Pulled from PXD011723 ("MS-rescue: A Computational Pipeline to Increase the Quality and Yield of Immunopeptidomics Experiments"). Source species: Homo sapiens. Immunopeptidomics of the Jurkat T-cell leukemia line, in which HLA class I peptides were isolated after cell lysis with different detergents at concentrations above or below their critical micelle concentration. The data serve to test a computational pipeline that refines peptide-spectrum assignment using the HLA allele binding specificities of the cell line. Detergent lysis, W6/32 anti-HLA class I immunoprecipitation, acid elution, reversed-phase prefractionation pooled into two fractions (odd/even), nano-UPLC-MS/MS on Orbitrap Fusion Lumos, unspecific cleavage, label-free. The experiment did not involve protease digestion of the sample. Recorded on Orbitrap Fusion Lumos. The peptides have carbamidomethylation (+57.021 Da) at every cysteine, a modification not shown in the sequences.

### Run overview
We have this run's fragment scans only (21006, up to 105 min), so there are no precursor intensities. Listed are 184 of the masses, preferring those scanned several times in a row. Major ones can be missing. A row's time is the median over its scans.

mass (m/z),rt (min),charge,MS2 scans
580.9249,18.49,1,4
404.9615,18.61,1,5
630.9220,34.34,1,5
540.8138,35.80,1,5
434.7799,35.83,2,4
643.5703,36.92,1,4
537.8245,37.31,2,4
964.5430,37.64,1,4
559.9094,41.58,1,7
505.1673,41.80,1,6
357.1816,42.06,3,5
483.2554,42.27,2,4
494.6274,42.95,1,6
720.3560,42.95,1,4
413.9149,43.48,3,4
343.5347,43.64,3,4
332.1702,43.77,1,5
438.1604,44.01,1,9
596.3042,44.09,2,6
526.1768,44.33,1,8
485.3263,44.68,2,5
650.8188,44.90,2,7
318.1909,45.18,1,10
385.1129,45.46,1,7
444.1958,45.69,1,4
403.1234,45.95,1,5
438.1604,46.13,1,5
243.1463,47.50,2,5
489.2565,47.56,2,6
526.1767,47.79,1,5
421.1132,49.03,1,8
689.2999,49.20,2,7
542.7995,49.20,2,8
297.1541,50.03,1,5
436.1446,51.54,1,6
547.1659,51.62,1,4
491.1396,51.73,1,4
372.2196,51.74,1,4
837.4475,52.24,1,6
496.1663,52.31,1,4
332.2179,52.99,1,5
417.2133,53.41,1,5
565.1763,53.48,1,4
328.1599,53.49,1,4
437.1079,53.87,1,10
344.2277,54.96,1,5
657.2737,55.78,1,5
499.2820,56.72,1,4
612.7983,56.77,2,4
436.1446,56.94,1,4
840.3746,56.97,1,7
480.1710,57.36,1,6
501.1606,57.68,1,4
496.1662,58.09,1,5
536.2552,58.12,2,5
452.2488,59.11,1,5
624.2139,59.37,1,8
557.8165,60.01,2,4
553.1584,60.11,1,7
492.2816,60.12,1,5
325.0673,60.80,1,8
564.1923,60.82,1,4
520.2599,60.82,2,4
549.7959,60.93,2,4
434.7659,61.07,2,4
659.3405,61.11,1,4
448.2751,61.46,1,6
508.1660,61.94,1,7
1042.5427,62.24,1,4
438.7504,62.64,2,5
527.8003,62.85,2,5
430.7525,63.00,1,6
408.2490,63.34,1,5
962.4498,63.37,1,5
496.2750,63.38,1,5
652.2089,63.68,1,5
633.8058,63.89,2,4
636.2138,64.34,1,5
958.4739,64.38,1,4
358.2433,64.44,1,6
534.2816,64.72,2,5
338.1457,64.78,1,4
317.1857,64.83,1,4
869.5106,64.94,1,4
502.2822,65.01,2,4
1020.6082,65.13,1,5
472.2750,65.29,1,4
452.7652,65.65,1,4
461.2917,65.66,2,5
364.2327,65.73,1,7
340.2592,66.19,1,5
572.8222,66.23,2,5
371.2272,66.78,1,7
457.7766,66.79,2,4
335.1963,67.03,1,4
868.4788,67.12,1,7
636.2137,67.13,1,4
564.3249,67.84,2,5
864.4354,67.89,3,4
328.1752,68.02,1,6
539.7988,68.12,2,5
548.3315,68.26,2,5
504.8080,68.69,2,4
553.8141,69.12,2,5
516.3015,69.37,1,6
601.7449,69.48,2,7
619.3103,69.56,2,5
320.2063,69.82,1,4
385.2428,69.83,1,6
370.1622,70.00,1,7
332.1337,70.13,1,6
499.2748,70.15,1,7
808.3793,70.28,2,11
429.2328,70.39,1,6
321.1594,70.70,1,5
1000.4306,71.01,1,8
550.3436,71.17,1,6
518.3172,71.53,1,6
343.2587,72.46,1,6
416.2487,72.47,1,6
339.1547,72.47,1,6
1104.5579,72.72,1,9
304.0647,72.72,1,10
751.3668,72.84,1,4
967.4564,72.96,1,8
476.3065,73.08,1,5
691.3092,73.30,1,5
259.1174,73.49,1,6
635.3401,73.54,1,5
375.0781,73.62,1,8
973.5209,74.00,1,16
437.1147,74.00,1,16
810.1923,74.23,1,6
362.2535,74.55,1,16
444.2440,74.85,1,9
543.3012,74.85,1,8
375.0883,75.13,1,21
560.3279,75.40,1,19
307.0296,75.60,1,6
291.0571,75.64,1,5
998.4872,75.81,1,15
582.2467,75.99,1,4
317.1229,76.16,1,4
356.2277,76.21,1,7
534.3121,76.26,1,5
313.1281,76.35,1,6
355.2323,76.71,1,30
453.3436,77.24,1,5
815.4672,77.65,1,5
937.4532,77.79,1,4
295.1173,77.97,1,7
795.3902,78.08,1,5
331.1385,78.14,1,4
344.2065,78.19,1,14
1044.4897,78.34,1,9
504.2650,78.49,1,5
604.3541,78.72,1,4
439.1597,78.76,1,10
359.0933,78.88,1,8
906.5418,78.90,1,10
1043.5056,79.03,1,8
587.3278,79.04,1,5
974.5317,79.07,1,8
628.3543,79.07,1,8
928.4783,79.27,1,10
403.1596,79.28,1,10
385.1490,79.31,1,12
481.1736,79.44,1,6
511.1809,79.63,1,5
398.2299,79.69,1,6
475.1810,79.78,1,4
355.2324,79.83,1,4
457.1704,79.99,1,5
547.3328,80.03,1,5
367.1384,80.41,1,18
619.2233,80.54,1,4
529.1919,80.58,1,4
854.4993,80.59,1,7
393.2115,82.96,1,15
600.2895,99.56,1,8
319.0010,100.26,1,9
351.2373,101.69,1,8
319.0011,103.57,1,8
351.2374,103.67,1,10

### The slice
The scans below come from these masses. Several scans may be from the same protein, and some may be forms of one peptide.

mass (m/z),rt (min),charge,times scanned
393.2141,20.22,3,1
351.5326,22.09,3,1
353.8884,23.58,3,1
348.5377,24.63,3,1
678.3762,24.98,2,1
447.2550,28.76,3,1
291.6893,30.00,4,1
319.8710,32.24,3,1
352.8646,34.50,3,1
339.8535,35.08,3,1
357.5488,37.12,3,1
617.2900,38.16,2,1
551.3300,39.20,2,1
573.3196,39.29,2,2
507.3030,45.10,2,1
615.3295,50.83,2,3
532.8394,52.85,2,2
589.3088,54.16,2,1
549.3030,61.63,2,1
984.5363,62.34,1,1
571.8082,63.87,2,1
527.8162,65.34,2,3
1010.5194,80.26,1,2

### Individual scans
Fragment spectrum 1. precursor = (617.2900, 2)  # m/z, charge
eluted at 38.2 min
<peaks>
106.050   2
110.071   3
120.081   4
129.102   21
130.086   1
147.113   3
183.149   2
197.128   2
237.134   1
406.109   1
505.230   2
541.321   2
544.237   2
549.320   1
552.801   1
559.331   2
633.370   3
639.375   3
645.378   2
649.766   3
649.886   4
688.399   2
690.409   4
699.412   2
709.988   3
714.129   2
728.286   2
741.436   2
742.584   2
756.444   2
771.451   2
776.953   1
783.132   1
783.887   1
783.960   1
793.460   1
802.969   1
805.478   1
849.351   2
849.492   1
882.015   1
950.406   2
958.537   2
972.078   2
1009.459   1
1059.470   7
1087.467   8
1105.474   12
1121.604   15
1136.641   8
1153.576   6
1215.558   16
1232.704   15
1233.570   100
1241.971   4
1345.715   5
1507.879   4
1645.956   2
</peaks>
Assigned peaks: -
Interpretation: unknown

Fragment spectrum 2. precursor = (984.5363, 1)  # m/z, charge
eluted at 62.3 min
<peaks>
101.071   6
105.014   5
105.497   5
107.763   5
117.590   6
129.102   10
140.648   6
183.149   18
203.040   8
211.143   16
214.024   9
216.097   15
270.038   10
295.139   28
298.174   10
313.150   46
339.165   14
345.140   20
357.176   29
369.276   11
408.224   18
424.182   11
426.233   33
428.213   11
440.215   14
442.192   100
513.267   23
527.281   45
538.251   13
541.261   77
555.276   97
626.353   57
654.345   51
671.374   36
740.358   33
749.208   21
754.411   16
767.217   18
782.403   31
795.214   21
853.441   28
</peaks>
Assigned peaks:
101.07 → imm Q
183.15 → a2
211.14 → b2
295.14 → int(PSQ-H2O)
298.17 → b3
313.15 → int(PSQ)
339.17 → int(QEV-H2O)
345.14 → int(SQE)
357.18 → int(QEV)
408.22 → b4-H2O
426.23 → b4
428.21 → int(EVQA)
442.19 → int(PSQE)
527.28 → a5
538.25 → b5-NH3
541.26 → int(PSQEV)
555.28 → b5
626.35 → a6
654.35 → b6
754.41 → a7
782.40 → b7
853.44 → b8
Interpretation: LPSQEVQAL
Assignment confidence: firm, 99%
Protein: Copper chaperone for superoxide dismutase (CCS, O14618)

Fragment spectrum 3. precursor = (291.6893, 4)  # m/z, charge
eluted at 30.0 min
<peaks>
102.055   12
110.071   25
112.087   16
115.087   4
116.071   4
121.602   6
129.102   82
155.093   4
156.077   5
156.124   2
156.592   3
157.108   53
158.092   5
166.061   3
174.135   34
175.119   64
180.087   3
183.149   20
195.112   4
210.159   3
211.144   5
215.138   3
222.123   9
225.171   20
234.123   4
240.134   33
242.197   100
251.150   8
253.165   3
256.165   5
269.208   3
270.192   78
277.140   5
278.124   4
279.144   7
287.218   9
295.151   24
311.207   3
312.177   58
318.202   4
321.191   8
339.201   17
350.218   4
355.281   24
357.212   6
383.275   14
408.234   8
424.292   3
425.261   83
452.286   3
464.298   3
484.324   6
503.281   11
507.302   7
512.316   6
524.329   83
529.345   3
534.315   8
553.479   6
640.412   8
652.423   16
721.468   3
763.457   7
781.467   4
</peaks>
Assigned peaks:
102.06 → imm E
110.07 → imm H
112.09 → imm R-NH3
156.59 → y2^2+
157.11 → y1-H2O
158.09 → y1-NH3
175.12 → y1
242.20 → a2
251.15 → int(IH)
253.17 → b2-NH3
270.19 → b2
295.15 → y2-NH3
312.18 → y2
318.20 → y5-NH3^2+
339.20 → int(EKV-H2O)
350.22 → int(VIH)
355.28 → a3
357.21 → int(EKV)
383.28 → b3
408.23 → y3-NH3
425.26 → y3
484.32 → a4
507.30 → y4-NH3
512.32 → b4
524.33 → y4
640.41 → b5
652.42 → y5
721.47 → b6-H2O
763.46 → y6-H2O
781.47 → y6
Interpretation: RIIEKVIHR
Assignment confidence: firm, 99%
Protein: DNA replication licensing factor MCM6 (MCM6, Q14566)

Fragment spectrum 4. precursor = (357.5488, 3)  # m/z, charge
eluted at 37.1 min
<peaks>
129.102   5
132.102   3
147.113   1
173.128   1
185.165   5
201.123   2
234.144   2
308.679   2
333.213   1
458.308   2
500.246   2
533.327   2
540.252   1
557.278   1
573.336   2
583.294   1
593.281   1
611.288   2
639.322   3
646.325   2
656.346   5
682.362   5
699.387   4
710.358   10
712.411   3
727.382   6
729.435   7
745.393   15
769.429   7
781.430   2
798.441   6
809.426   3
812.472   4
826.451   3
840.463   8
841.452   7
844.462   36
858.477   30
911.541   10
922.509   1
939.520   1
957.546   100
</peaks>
Assigned peaks:
132.10 → y1
185.17 → a2
458.31 → y4
500.25 → int(VERD)
557.28 → int(ERDR)
573.34 → y5
712.41 → y6-NH3
729.44 → y6
769.43 → b6
812.47 → a7
840.46 → b7
841.45 → y7-NH3
858.48 → y7
922.51 → b8-NH3
957.55 → y8
Interpretation: LVERDRAVL
Assignment confidence: firm, 99%
Protein: Retinal dehydrogenase 2 (ALDH1A2, O94788)

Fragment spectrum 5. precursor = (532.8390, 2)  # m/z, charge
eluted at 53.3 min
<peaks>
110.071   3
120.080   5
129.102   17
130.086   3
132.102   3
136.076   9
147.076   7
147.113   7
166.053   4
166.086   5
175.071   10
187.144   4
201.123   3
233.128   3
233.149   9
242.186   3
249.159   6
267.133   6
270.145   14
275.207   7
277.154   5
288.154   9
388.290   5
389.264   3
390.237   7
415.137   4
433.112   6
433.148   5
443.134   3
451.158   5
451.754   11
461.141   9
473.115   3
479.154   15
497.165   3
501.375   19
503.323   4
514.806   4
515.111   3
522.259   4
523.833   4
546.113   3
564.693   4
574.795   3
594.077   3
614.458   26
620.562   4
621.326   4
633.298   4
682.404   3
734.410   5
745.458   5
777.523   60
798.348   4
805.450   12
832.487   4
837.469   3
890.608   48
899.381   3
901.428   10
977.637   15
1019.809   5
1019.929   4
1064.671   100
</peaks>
Assigned peaks:
129.10 → y1-H2O
130.09 → y1-NH3
136.08 → imm Y
147.08 → a2
147.11 → y1
175.07 → b2
201.12 → int(SL)
242.19 → int(LK)
249.16 → int(LY-CO)
270.15 → b3-H2O
275.21 → y2
277.15 → int(LY)
288.15 → b3
388.29 → y3
389.26 → y6^2+
390.24 → int(LYI)
501.38 → y4
503.32 → int(LYII)
523.83 → prec-H2O^2+
614.46 → y5
777.52 → y6
890.61 → y7
977.64 → y8
1064.67 → prec
Interpretation: SSLYIILKK
Assignment confidence: firm, 99%
Protein: Nuclear pore complex protein Nup205 (NUP205, Q92621)

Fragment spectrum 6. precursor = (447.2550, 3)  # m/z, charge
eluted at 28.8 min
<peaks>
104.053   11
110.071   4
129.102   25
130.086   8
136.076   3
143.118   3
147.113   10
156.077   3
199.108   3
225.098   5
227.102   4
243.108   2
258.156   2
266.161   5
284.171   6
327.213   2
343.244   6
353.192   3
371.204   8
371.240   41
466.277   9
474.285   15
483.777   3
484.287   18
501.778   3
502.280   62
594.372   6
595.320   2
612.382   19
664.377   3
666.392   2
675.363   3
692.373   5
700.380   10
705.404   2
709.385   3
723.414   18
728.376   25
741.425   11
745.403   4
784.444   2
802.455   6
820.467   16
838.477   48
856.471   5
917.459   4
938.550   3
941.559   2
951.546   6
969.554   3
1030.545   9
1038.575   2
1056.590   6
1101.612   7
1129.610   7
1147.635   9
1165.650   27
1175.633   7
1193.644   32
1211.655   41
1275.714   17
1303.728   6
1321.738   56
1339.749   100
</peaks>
Assigned peaks:
104.05 → imm M
110.07 → imm H
129.10 → y1-H2O
130.09 → y1-NH3
147.11 → y1
199.11 → int(PE-CO)
225.10 → int(SH)
227.10 → int(PE)
258.16 → b2
266.16 → y2-H2O
284.17 → y2
343.24 → a3
353.19 → y3-H2O
371.20 → y3
371.24 → b3
466.28 → y4-H2O
474.29 → a4
484.29 → y4
502.28 → b4
594.37 → y5-H2O
612.38 → y5
692.37 → int(PEKLSH)
700.38 → a6
723.41 → y6-H2O
728.38 → b6
741.43 → y6
820.47 → y7-H2O
838.48 → y7
856.47 → b7
941.56 → a8
951.55 → b8-H2O
969.55 → b8
1038.58 → b9-H2O
1056.59 → b9
1165.65 → y10-H2O
1175.63 → b10-H2O
1193.64 → b10
1339.75 → prec
Interpretation: RTLMPEKLSHK
Assignment confidence: firm, 99%
Protein: Small ribosomal subunit protein uS7m (MRPS7, Q9Y2R9)

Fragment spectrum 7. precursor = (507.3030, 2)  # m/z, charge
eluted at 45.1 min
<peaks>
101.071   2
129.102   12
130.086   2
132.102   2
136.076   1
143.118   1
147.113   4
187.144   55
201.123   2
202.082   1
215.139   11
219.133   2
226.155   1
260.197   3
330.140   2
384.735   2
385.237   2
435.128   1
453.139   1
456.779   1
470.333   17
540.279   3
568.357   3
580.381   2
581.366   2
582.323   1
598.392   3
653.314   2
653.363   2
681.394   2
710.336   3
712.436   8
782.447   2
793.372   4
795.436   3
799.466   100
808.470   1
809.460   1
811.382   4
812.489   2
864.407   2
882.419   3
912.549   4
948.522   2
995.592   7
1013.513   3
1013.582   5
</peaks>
Assigned peaks:
101.07 → imm Q
129.10 → y1-H2O
130.09 → y1-NH3
147.11 → y1
187.14 → a2
201.12 → int(LS)
202.08 → int(SN)
215.14 → b2
260.20 → y2
330.14 → int(SNQ)
456.78 → y8^2+
470.33 → y4
581.37 → y5-NH3
598.39 → y5
712.44 → y6
782.45 → y7-NH3
799.47 → y7
912.55 → y8
Interpretation: TLSNQPLLK
Assignment confidence: firm, 99%
Protein: Cell cycle and apoptosis regulator protein 2 (CCAR2, Q8N163)

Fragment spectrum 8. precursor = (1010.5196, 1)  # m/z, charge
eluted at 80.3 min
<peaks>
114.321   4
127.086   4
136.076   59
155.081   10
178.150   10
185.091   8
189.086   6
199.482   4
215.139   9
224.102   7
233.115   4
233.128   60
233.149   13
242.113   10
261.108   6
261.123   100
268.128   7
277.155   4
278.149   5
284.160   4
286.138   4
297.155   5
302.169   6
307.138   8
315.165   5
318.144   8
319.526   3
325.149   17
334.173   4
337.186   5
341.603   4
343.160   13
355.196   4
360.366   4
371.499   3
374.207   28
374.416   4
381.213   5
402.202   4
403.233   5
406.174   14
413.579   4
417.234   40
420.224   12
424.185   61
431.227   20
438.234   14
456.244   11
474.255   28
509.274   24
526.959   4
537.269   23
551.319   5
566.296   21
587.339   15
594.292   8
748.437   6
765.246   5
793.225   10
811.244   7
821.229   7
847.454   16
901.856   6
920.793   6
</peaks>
Assigned peaks:
127.09 → int(GP-CO)
136.08 → imm Y
155.08 → int(GP)
185.09 → int(PS)
189.09 → int(ST)
215.14 → y2-H2O
224.10 → int(GPS-H2O)
233.13 → a2
233.15 → y2
242.11 → int(GPS)
261.12 → b2
268.13 → int(PST-H2O)
277.16 → int(YL)
286.14 → int(PST)
302.17 → y3-H2O
334.17 → int(YLG)
343.16 → int(GPST)
355.20 → int(LGPS)
374.21 → int(PYL)
417.23 → y4
424.19 → b3
431.23 → int(PYLG)
456.24 → y5-H2O
474.26 → y5
509.27 → a4
537.27 → b4
566.30 → a5
587.34 → y6
594.29 → b5
847.45 → y8
Interpretation: YPYLGPSTL
Assignment confidence: firm, 99%
Protein: Vacuolar protein sorting-associated protein 45 (VPS45, Q9NRW7)

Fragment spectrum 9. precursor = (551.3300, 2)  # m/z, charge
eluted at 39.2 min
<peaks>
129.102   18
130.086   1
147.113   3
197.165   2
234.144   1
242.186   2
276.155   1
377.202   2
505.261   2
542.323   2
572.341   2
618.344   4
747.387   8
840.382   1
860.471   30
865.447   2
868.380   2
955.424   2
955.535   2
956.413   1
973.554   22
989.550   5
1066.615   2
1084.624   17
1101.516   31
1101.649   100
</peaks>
Assigned peaks:
129.10 → y1-H2O
130.09 → y1-NH3
147.11 → y1
234.14 → b4-NH3^2+
242.19 → b2
276.16 → y2
377.20 → y3
505.26 → y4
542.32 → prec-H2O^2+
618.34 → y5
747.39 → y6
860.47 → y7
955.54 → b8
973.55 → y8
1101.65 → prec
Interpretation: KLLEIQTEK
Assignment confidence: firm, 99%
Protein: Centromere protein H (CENPH, Q9H3R5)

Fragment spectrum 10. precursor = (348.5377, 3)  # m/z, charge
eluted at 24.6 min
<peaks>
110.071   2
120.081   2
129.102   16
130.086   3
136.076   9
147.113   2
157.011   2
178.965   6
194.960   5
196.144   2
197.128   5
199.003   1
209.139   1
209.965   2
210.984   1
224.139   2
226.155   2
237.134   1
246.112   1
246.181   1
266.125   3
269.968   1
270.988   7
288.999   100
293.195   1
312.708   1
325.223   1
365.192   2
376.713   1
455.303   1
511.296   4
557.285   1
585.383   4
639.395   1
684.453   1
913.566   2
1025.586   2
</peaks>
Assigned peaks:
110.07 → imm H
129.10 → y1-H2O
130.09 → y1-NH3
136.08 → imm Y
147.11 → y1
224.14 → b2-H2O
246.18 → y2
511.30 → y5
639.40 → y6
Interpretation: QLYKGAHVK
Assignment confidence: good, 90%
Protein: F-box only protein 11 (FBXO11, Q86XK2)

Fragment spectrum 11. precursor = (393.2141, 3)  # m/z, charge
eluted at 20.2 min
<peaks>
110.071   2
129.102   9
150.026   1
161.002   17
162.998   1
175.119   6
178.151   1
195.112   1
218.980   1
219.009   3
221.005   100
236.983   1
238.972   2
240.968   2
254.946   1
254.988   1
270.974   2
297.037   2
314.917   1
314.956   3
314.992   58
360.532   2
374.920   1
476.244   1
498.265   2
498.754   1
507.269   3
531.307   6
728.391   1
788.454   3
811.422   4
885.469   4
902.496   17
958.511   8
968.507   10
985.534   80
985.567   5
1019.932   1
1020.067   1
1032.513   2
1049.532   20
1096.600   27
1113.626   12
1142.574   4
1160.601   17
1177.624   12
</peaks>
Assigned peaks:
175.12 → y1
531.31 → y4
788.45 → y6
811.42 → b7-CH4SO
885.47 → y7-NH3
902.50 → y7
985.53 → y8-CH4SO
1032.51 → y8-NH3
1049.53 → y8
1177.62 → prec
Interpretation: KM(+15.99)NTRPMKR
Assignment confidence: good, 90%
Protein: Transcription factor SPT20 homolog (SUPT20H, Q8NEM7)

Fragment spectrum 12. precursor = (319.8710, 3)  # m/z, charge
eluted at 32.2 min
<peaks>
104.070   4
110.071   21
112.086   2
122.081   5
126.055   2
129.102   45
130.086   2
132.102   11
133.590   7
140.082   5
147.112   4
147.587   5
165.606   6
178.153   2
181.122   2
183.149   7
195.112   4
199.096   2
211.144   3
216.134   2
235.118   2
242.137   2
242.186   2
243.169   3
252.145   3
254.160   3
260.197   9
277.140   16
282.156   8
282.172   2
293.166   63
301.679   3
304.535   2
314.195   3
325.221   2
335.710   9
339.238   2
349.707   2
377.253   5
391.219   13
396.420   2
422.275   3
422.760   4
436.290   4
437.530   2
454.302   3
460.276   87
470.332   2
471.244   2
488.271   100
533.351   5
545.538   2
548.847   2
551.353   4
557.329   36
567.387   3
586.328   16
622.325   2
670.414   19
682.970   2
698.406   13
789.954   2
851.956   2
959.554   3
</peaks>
Assigned peaks:
110.07 → imm H
112.09 → imm R-NH3
132.10 → y1
147.59 → b2^2+
183.15 → int(PI-CO)
195.11 → int(PP)
211.14 → int(PI)
242.19 → y2-H2O
243.17 → y2-NH3
254.16 → int(RP)
260.20 → y2
277.14 → b2-NH3
293.17 → b5^2+
314.20 → prec-NH3^3+
339.24 → int(PIK)
349.71 → b6^2+
391.22 → b3
436.29 → int(PPIK)
460.28 → a4
470.33 → y4
471.24 → b4-NH3
488.27 → b4
567.39 → y5
670.41 → a6
698.41 → b6
Interpretation: HRPPPIKL
Assignment confidence: firm, 99%
Protein: Transcription factor SPT20 homolog (SUPT20H, Q8NEM7)

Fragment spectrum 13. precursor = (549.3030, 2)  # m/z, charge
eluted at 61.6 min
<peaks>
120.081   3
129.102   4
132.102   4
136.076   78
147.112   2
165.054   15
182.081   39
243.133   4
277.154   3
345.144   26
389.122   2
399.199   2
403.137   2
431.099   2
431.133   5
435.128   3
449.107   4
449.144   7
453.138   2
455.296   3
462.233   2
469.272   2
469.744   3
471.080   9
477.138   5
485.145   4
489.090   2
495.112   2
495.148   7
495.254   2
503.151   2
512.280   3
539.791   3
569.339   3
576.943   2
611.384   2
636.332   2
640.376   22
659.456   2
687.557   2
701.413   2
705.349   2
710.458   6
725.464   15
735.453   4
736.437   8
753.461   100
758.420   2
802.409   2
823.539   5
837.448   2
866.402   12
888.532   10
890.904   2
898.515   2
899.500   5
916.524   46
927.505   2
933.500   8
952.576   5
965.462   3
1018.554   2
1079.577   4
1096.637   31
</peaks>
Assigned peaks:
136.08 → imm Y
182.08 → y1
277.15 → int(LY)
345.14 → y2
455.30 → b4
569.34 → b6
640.38 → b7
725.46 → a8
735.45 → b8-H2O
736.44 → b8-NH3
753.46 → b8
888.53 → a9
898.52 → b9-H2O
899.50 → b9-NH3
916.52 → b9
Interpretation: KLNVGGALYY
Assignment confidence: firm, 99%
Protein: BTB/POZ domain-containing adapter for CUL3-mediated RhoA degradation protein 3 (KCTD10, Q9H3F6)

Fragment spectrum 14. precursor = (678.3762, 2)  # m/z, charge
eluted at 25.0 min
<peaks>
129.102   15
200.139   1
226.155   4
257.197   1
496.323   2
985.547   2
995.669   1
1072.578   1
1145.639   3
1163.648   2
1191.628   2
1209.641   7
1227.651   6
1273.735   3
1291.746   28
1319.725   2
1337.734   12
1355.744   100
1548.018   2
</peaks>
Against scan 6, this peptide measures about 15.99 Da heavier. Shifted by that mass: scan 6's b8 to 985.55, b9 to 1072.58, b10 to 1209.64.
Assigned peaks:
129.10 → y1-H2O
985.55 → b8
1072.58 → b9
1145.64 → b10-CH4SO
1191.63 → b10-H2O
1209.64 → b10
1355.74 → prec
Interpretation: RTLM(+15.99)PEKLSHK
Assignment confidence: good, 90%
Protein: Small ribosomal subunit protein uS7m (MRPS7, Q9Y2R9)

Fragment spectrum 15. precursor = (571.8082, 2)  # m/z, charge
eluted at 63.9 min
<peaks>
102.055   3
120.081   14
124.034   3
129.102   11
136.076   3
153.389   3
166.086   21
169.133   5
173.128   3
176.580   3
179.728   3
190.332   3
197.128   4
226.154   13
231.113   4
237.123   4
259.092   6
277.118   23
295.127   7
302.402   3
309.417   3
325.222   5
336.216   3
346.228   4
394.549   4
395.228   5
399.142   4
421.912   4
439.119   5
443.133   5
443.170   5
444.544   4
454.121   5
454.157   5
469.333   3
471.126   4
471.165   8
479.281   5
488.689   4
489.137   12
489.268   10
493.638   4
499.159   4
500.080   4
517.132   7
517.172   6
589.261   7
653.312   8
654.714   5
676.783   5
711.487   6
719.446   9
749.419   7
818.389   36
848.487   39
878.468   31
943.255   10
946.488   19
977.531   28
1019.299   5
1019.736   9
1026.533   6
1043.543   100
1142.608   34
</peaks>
Assigned peaks:
102.06 → imm E
120.08 → imm F
166.09 → y1
169.13 → a2
197.13 → b2
226.15 → int(PK)
259.09 → int(EE)
277.12 → y2-H2O
295.13 → y2
325.22 → b3
395.23 → int(PPSI)
489.27 → b9^2+
653.31 → int(PPSIEE)
719.45 → b7
818.39 → y7
848.49 → b8
946.49 → y8
977.53 → b9
1043.54 → y9
1142.61 → prec
Interpretation: VPKPPSIEEF
Assignment confidence: firm, 99%
Protein: Serine/threonine-protein kinase greatwall (MASTL, Q96GX5)

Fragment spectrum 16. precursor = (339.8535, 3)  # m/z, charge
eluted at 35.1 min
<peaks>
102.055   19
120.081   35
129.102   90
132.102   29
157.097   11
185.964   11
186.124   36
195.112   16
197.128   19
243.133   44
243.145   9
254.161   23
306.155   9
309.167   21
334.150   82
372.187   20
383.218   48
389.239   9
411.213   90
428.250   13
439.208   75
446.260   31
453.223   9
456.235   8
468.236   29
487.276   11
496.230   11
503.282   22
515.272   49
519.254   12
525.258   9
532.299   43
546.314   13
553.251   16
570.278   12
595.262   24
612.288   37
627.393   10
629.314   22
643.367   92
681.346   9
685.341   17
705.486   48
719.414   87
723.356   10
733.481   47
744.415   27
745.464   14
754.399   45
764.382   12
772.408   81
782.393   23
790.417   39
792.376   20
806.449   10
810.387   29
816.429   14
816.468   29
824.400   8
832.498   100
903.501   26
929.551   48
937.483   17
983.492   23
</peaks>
Assigned peaks:
102.06 → imm E
120.08 → imm F
132.10 → y1
243.13 → y2-H2O
306.16 → b6-H2O^2+
389.24 → y3
428.25 → y4-H2O
446.26 → y4
487.28 → a4
503.28 → y5
515.27 → b4
612.29 → b6-NH3
629.31 → b6
806.45 → y7
903.50 → y8
Interpretation: NPRFGGKEL
Assignment confidence: firm, 99%
Protein: DNA replication licensing factor MCM6 (MCM6, Q14566)

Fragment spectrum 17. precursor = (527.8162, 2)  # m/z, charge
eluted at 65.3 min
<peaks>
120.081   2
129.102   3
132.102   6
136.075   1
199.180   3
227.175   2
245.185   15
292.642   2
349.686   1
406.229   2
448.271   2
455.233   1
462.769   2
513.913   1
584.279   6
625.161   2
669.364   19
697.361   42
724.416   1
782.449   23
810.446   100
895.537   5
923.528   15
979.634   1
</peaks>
Assigned peaks:
132.10 → y1
227.18 → y2-H2O
245.19 → y2
292.64 → b5^2+
455.23 → b4
584.28 → b5
669.36 → a6
697.36 → b6
782.45 → a7
810.45 → b7
895.54 → a8
923.53 → b8
Interpretation: SPNREIIIL
Assignment confidence: firm, 99%
Protein: Triacylglycerol hydrolase DDHD2 (DDHD2, O94830)

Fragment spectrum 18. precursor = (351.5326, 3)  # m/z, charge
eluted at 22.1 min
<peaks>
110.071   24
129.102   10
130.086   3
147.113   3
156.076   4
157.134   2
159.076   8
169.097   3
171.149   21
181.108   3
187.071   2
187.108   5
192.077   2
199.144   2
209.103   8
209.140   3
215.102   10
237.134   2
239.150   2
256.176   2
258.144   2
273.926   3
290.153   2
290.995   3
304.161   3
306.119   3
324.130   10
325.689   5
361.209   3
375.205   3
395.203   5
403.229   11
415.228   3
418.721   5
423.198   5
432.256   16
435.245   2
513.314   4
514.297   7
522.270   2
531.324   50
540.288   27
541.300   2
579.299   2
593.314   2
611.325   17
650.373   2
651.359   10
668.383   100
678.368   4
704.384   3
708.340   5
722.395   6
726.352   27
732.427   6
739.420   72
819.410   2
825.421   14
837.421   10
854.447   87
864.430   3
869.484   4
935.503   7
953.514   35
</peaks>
Assigned peaks:
110.07 → imm H
129.10 → y1-H2O
130.09 → y1-NH3
147.11 → y1
159.08 → int(DA-CO)
171.15 → a2
181.11 → int(AH-CO)
187.07 → int(DA)
187.11 → int(VD-CO)
199.14 → b2
209.10 → int(AH)
209.14 → int(HV-CO)
215.10 → int(VD)
237.13 → int(HV)
256.18 → int(VR)
258.14 → y2-H2O
324.13 → int(DAH)
325.69 → y5-H2O^2+
361.21 → y6-H2O^2+
415.23 → y3-NH3
418.72 → y7-H2O^2+
423.20 → int(VDAH)
432.26 → y3
513.31 → y4-H2O
514.30 → y4-NH3
522.27 → b5
531.32 → y4
650.37 → y5-H2O
651.36 → y5-NH3
668.38 → y5
722.40 → y6-NH3
739.42 → y6
837.42 → y7-NH3
854.45 → y7
935.50 → y8-H2O
953.51 → y8
Interpretation: VVDAHVREK
Assignment confidence: firm, 99%
Protein: E3 ubiquitin-protein ligase TRIM23 (TRIM23, P36406)

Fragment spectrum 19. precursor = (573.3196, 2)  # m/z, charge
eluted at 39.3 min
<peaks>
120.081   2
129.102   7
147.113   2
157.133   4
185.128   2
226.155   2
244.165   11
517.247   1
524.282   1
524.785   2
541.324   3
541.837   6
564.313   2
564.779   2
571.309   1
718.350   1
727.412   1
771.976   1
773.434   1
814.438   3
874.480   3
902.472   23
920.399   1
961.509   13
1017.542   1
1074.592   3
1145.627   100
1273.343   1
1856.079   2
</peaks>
Assigned peaks: -
Interpretation: no reliable match

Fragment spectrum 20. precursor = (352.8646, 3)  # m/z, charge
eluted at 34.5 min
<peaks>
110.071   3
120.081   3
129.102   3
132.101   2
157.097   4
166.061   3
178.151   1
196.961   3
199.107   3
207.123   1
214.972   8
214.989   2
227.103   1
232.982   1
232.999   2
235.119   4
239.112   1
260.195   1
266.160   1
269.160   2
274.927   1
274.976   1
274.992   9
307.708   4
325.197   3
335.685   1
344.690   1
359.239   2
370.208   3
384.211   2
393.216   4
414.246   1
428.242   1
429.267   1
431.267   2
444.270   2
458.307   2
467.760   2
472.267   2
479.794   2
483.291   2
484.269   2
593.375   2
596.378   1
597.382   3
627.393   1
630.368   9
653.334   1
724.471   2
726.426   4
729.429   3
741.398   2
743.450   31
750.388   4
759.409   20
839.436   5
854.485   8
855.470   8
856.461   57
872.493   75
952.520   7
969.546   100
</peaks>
Assigned peaks:
132.10 → y1
157.10 → a2
199.11 → int(PE-CO)
227.10 → int(PE)
307.71 → y5^2+
359.24 → y3
458.31 → y4
597.38 → y5-NH3
726.43 → y6-NH3
743.45 → y6
854.49 → y7-H2O
855.47 → y7-NH3
872.49 → y7
952.52 → y8-NH3
969.55 → y8
Interpretation: SPEERVRAL
Assignment confidence: firm, 99%
Protein: AMSH-like protease (STAMBPL1, Q96FJ0)

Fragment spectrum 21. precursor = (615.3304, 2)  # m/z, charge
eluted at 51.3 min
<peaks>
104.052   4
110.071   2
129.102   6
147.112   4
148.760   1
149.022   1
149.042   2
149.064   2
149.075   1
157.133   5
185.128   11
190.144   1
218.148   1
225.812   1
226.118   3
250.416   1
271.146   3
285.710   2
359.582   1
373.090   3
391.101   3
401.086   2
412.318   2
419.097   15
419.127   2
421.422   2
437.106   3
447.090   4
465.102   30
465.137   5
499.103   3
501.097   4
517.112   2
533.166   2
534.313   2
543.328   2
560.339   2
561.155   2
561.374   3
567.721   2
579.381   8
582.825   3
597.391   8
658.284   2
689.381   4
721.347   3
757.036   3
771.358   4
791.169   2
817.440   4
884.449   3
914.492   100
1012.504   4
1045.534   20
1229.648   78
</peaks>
Assigned peaks:
104.05 → imm M
129.10 → y1-H2O
147.11 → y1
157.13 → a2
185.13 → b2
560.34 → y5
689.38 → y6
817.44 → y7
914.49 → y8
1045.53 → y9
1229.65 → prec
Interpretation: ALMPQETQALK
Assignment confidence: firm, 98%
Protein: Septin-1 (SEPTIN1, Q8WYJ6)

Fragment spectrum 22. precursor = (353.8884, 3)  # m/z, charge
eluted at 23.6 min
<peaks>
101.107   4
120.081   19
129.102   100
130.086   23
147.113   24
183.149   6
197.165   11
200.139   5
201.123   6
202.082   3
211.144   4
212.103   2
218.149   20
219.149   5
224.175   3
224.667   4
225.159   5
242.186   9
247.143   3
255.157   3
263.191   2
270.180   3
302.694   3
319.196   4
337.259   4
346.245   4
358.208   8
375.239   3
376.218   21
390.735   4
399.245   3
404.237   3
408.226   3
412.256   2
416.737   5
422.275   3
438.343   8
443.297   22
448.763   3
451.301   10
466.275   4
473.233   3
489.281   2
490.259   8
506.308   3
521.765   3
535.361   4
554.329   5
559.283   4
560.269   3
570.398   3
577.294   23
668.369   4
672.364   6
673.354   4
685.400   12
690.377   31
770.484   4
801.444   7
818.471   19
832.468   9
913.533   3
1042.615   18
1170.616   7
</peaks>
Assigned peaks:
101.11 → a1
129.10 → y1-H2O
130.09 → y1-NH3
147.11 → y1
200.14 → y2-H2O
201.12 → y2-NH3
202.08 → int(SN)
218.15 → y2
224.18 → b2-H2O
225.16 → b2-NH3
242.19 → b2
319.20 → y3
358.21 → y4-H2O
376.22 → y4
448.76 → b9-NH3^2+
473.23 → y5-NH3
490.26 → y5
559.28 → y6-H2O
560.27 → y6-NH3
570.40 → b5
577.29 → y6
672.36 → y7-H2O
673.35 → y7-NH3
690.38 → y7
801.44 → y8-NH3
818.47 → y8
Interpretation: KIKLSNGTAK
Assignment confidence: firm, 99%
Protein: ADP-ribosylation factor-like protein 4C (ARL4C, P56559)

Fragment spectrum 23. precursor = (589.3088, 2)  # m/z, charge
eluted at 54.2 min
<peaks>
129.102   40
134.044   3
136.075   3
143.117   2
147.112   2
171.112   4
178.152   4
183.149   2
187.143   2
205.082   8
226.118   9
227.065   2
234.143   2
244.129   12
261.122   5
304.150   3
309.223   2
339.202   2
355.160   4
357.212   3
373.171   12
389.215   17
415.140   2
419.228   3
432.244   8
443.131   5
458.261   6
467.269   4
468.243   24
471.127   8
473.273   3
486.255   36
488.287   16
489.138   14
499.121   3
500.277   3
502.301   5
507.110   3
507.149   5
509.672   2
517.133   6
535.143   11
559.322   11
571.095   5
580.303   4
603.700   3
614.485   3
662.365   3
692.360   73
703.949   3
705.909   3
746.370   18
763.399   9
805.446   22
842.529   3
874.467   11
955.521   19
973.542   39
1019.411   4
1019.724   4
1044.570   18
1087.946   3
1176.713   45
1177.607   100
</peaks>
Assigned peaks:
134.04 → y1
136.08 → imm Y
143.12 → int(VA-CO)
171.11 → int(VA)
205.08 → y2
227.07 → b2-H2O
244.13 → int(DK)
261.12 → int(PY)
304.15 → y3
355.16 → b3-H2O
357.21 → int(DKL)
373.17 → b3
389.22 → int(PYK)
432.24 → y4
458.26 → a4
467.27 → y8^2+
468.24 → b4-H2O
486.26 → b4
488.29 → int(PYKV)
502.30 → int(KLPY)
559.32 → int(PYKVA)
580.30 → prec-H2O^2+
692.36 → y6
746.37 → b6
805.45 → y7
874.47 → b7
955.52 → b8-H2O
973.54 → b8
1044.57 → b9
1177.61 → prec
Interpretation: (+42.01)-SDKLPYKVAD
Assignment confidence: firm, 99%
Protein: Adenosylhomocysteinase (AHCY, P23526)

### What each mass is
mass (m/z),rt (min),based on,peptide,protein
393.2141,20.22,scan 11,KM(+15.99)NTRPMKR,SUPT20H
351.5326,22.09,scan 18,VVDAHVREK,TRIM23
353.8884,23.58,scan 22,KIKLSNGTAK,ARL4C
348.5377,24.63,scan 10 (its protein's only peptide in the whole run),QLYKGAHVK,FBXO11 (rests on one peptide)
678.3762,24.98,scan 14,RTLM(+15.99)PEKLSHK,MRPS7
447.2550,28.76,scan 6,RTLMPEKLSHK,MRPS7
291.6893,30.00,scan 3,RIIEKVIHR,MCM6
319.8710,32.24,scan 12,HRPPPIKL,SUPT20H
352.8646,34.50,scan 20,SPEERVRAL,STAMBPL1
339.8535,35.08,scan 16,NPRFGGKEL,MCM6
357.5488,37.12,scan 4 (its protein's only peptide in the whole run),LVERDRAVL,ALDH1A2 (rests on one peptide)
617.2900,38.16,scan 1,unlabelled,-
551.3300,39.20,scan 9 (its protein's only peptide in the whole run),KLLEIQTEK,CENPH (rests on one peptide)
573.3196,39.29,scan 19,unlabelled,-
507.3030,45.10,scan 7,TLSNQPLLK,CCAR2
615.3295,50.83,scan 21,ALMPQETQALK,SEPTIN1
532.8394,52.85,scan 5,SSLYIILKK,NUP205
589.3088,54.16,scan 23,(+42.01)-SDKLPYKVAD,AHCY
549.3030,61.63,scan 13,KLNVGGALYY,KCTD10
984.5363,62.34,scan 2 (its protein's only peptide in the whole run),LPSQEVQAL,CCS (rests on one peptide)
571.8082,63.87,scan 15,VPKPPSIEEF,MASTL
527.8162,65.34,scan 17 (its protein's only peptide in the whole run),SPNREIIIL,DDHD2 (rests on one peptide)
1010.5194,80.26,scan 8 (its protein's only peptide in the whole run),YPYLGPSTL,VPS45 (rests on one peptide)

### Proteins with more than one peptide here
- Scans 3 and 16: 2 peptides of DNA replication licensing factor MCM6 (MCM6, Q14566). These scans cover residues 307-315 and 771-779 of its 821 residues.
- Scans 11 and 12: 2 peptides of Transcription factor SPT20 homolog (SUPT20H, Q8NEM7). These scans cover residues 228-236 and 461-468 of its 779 residues.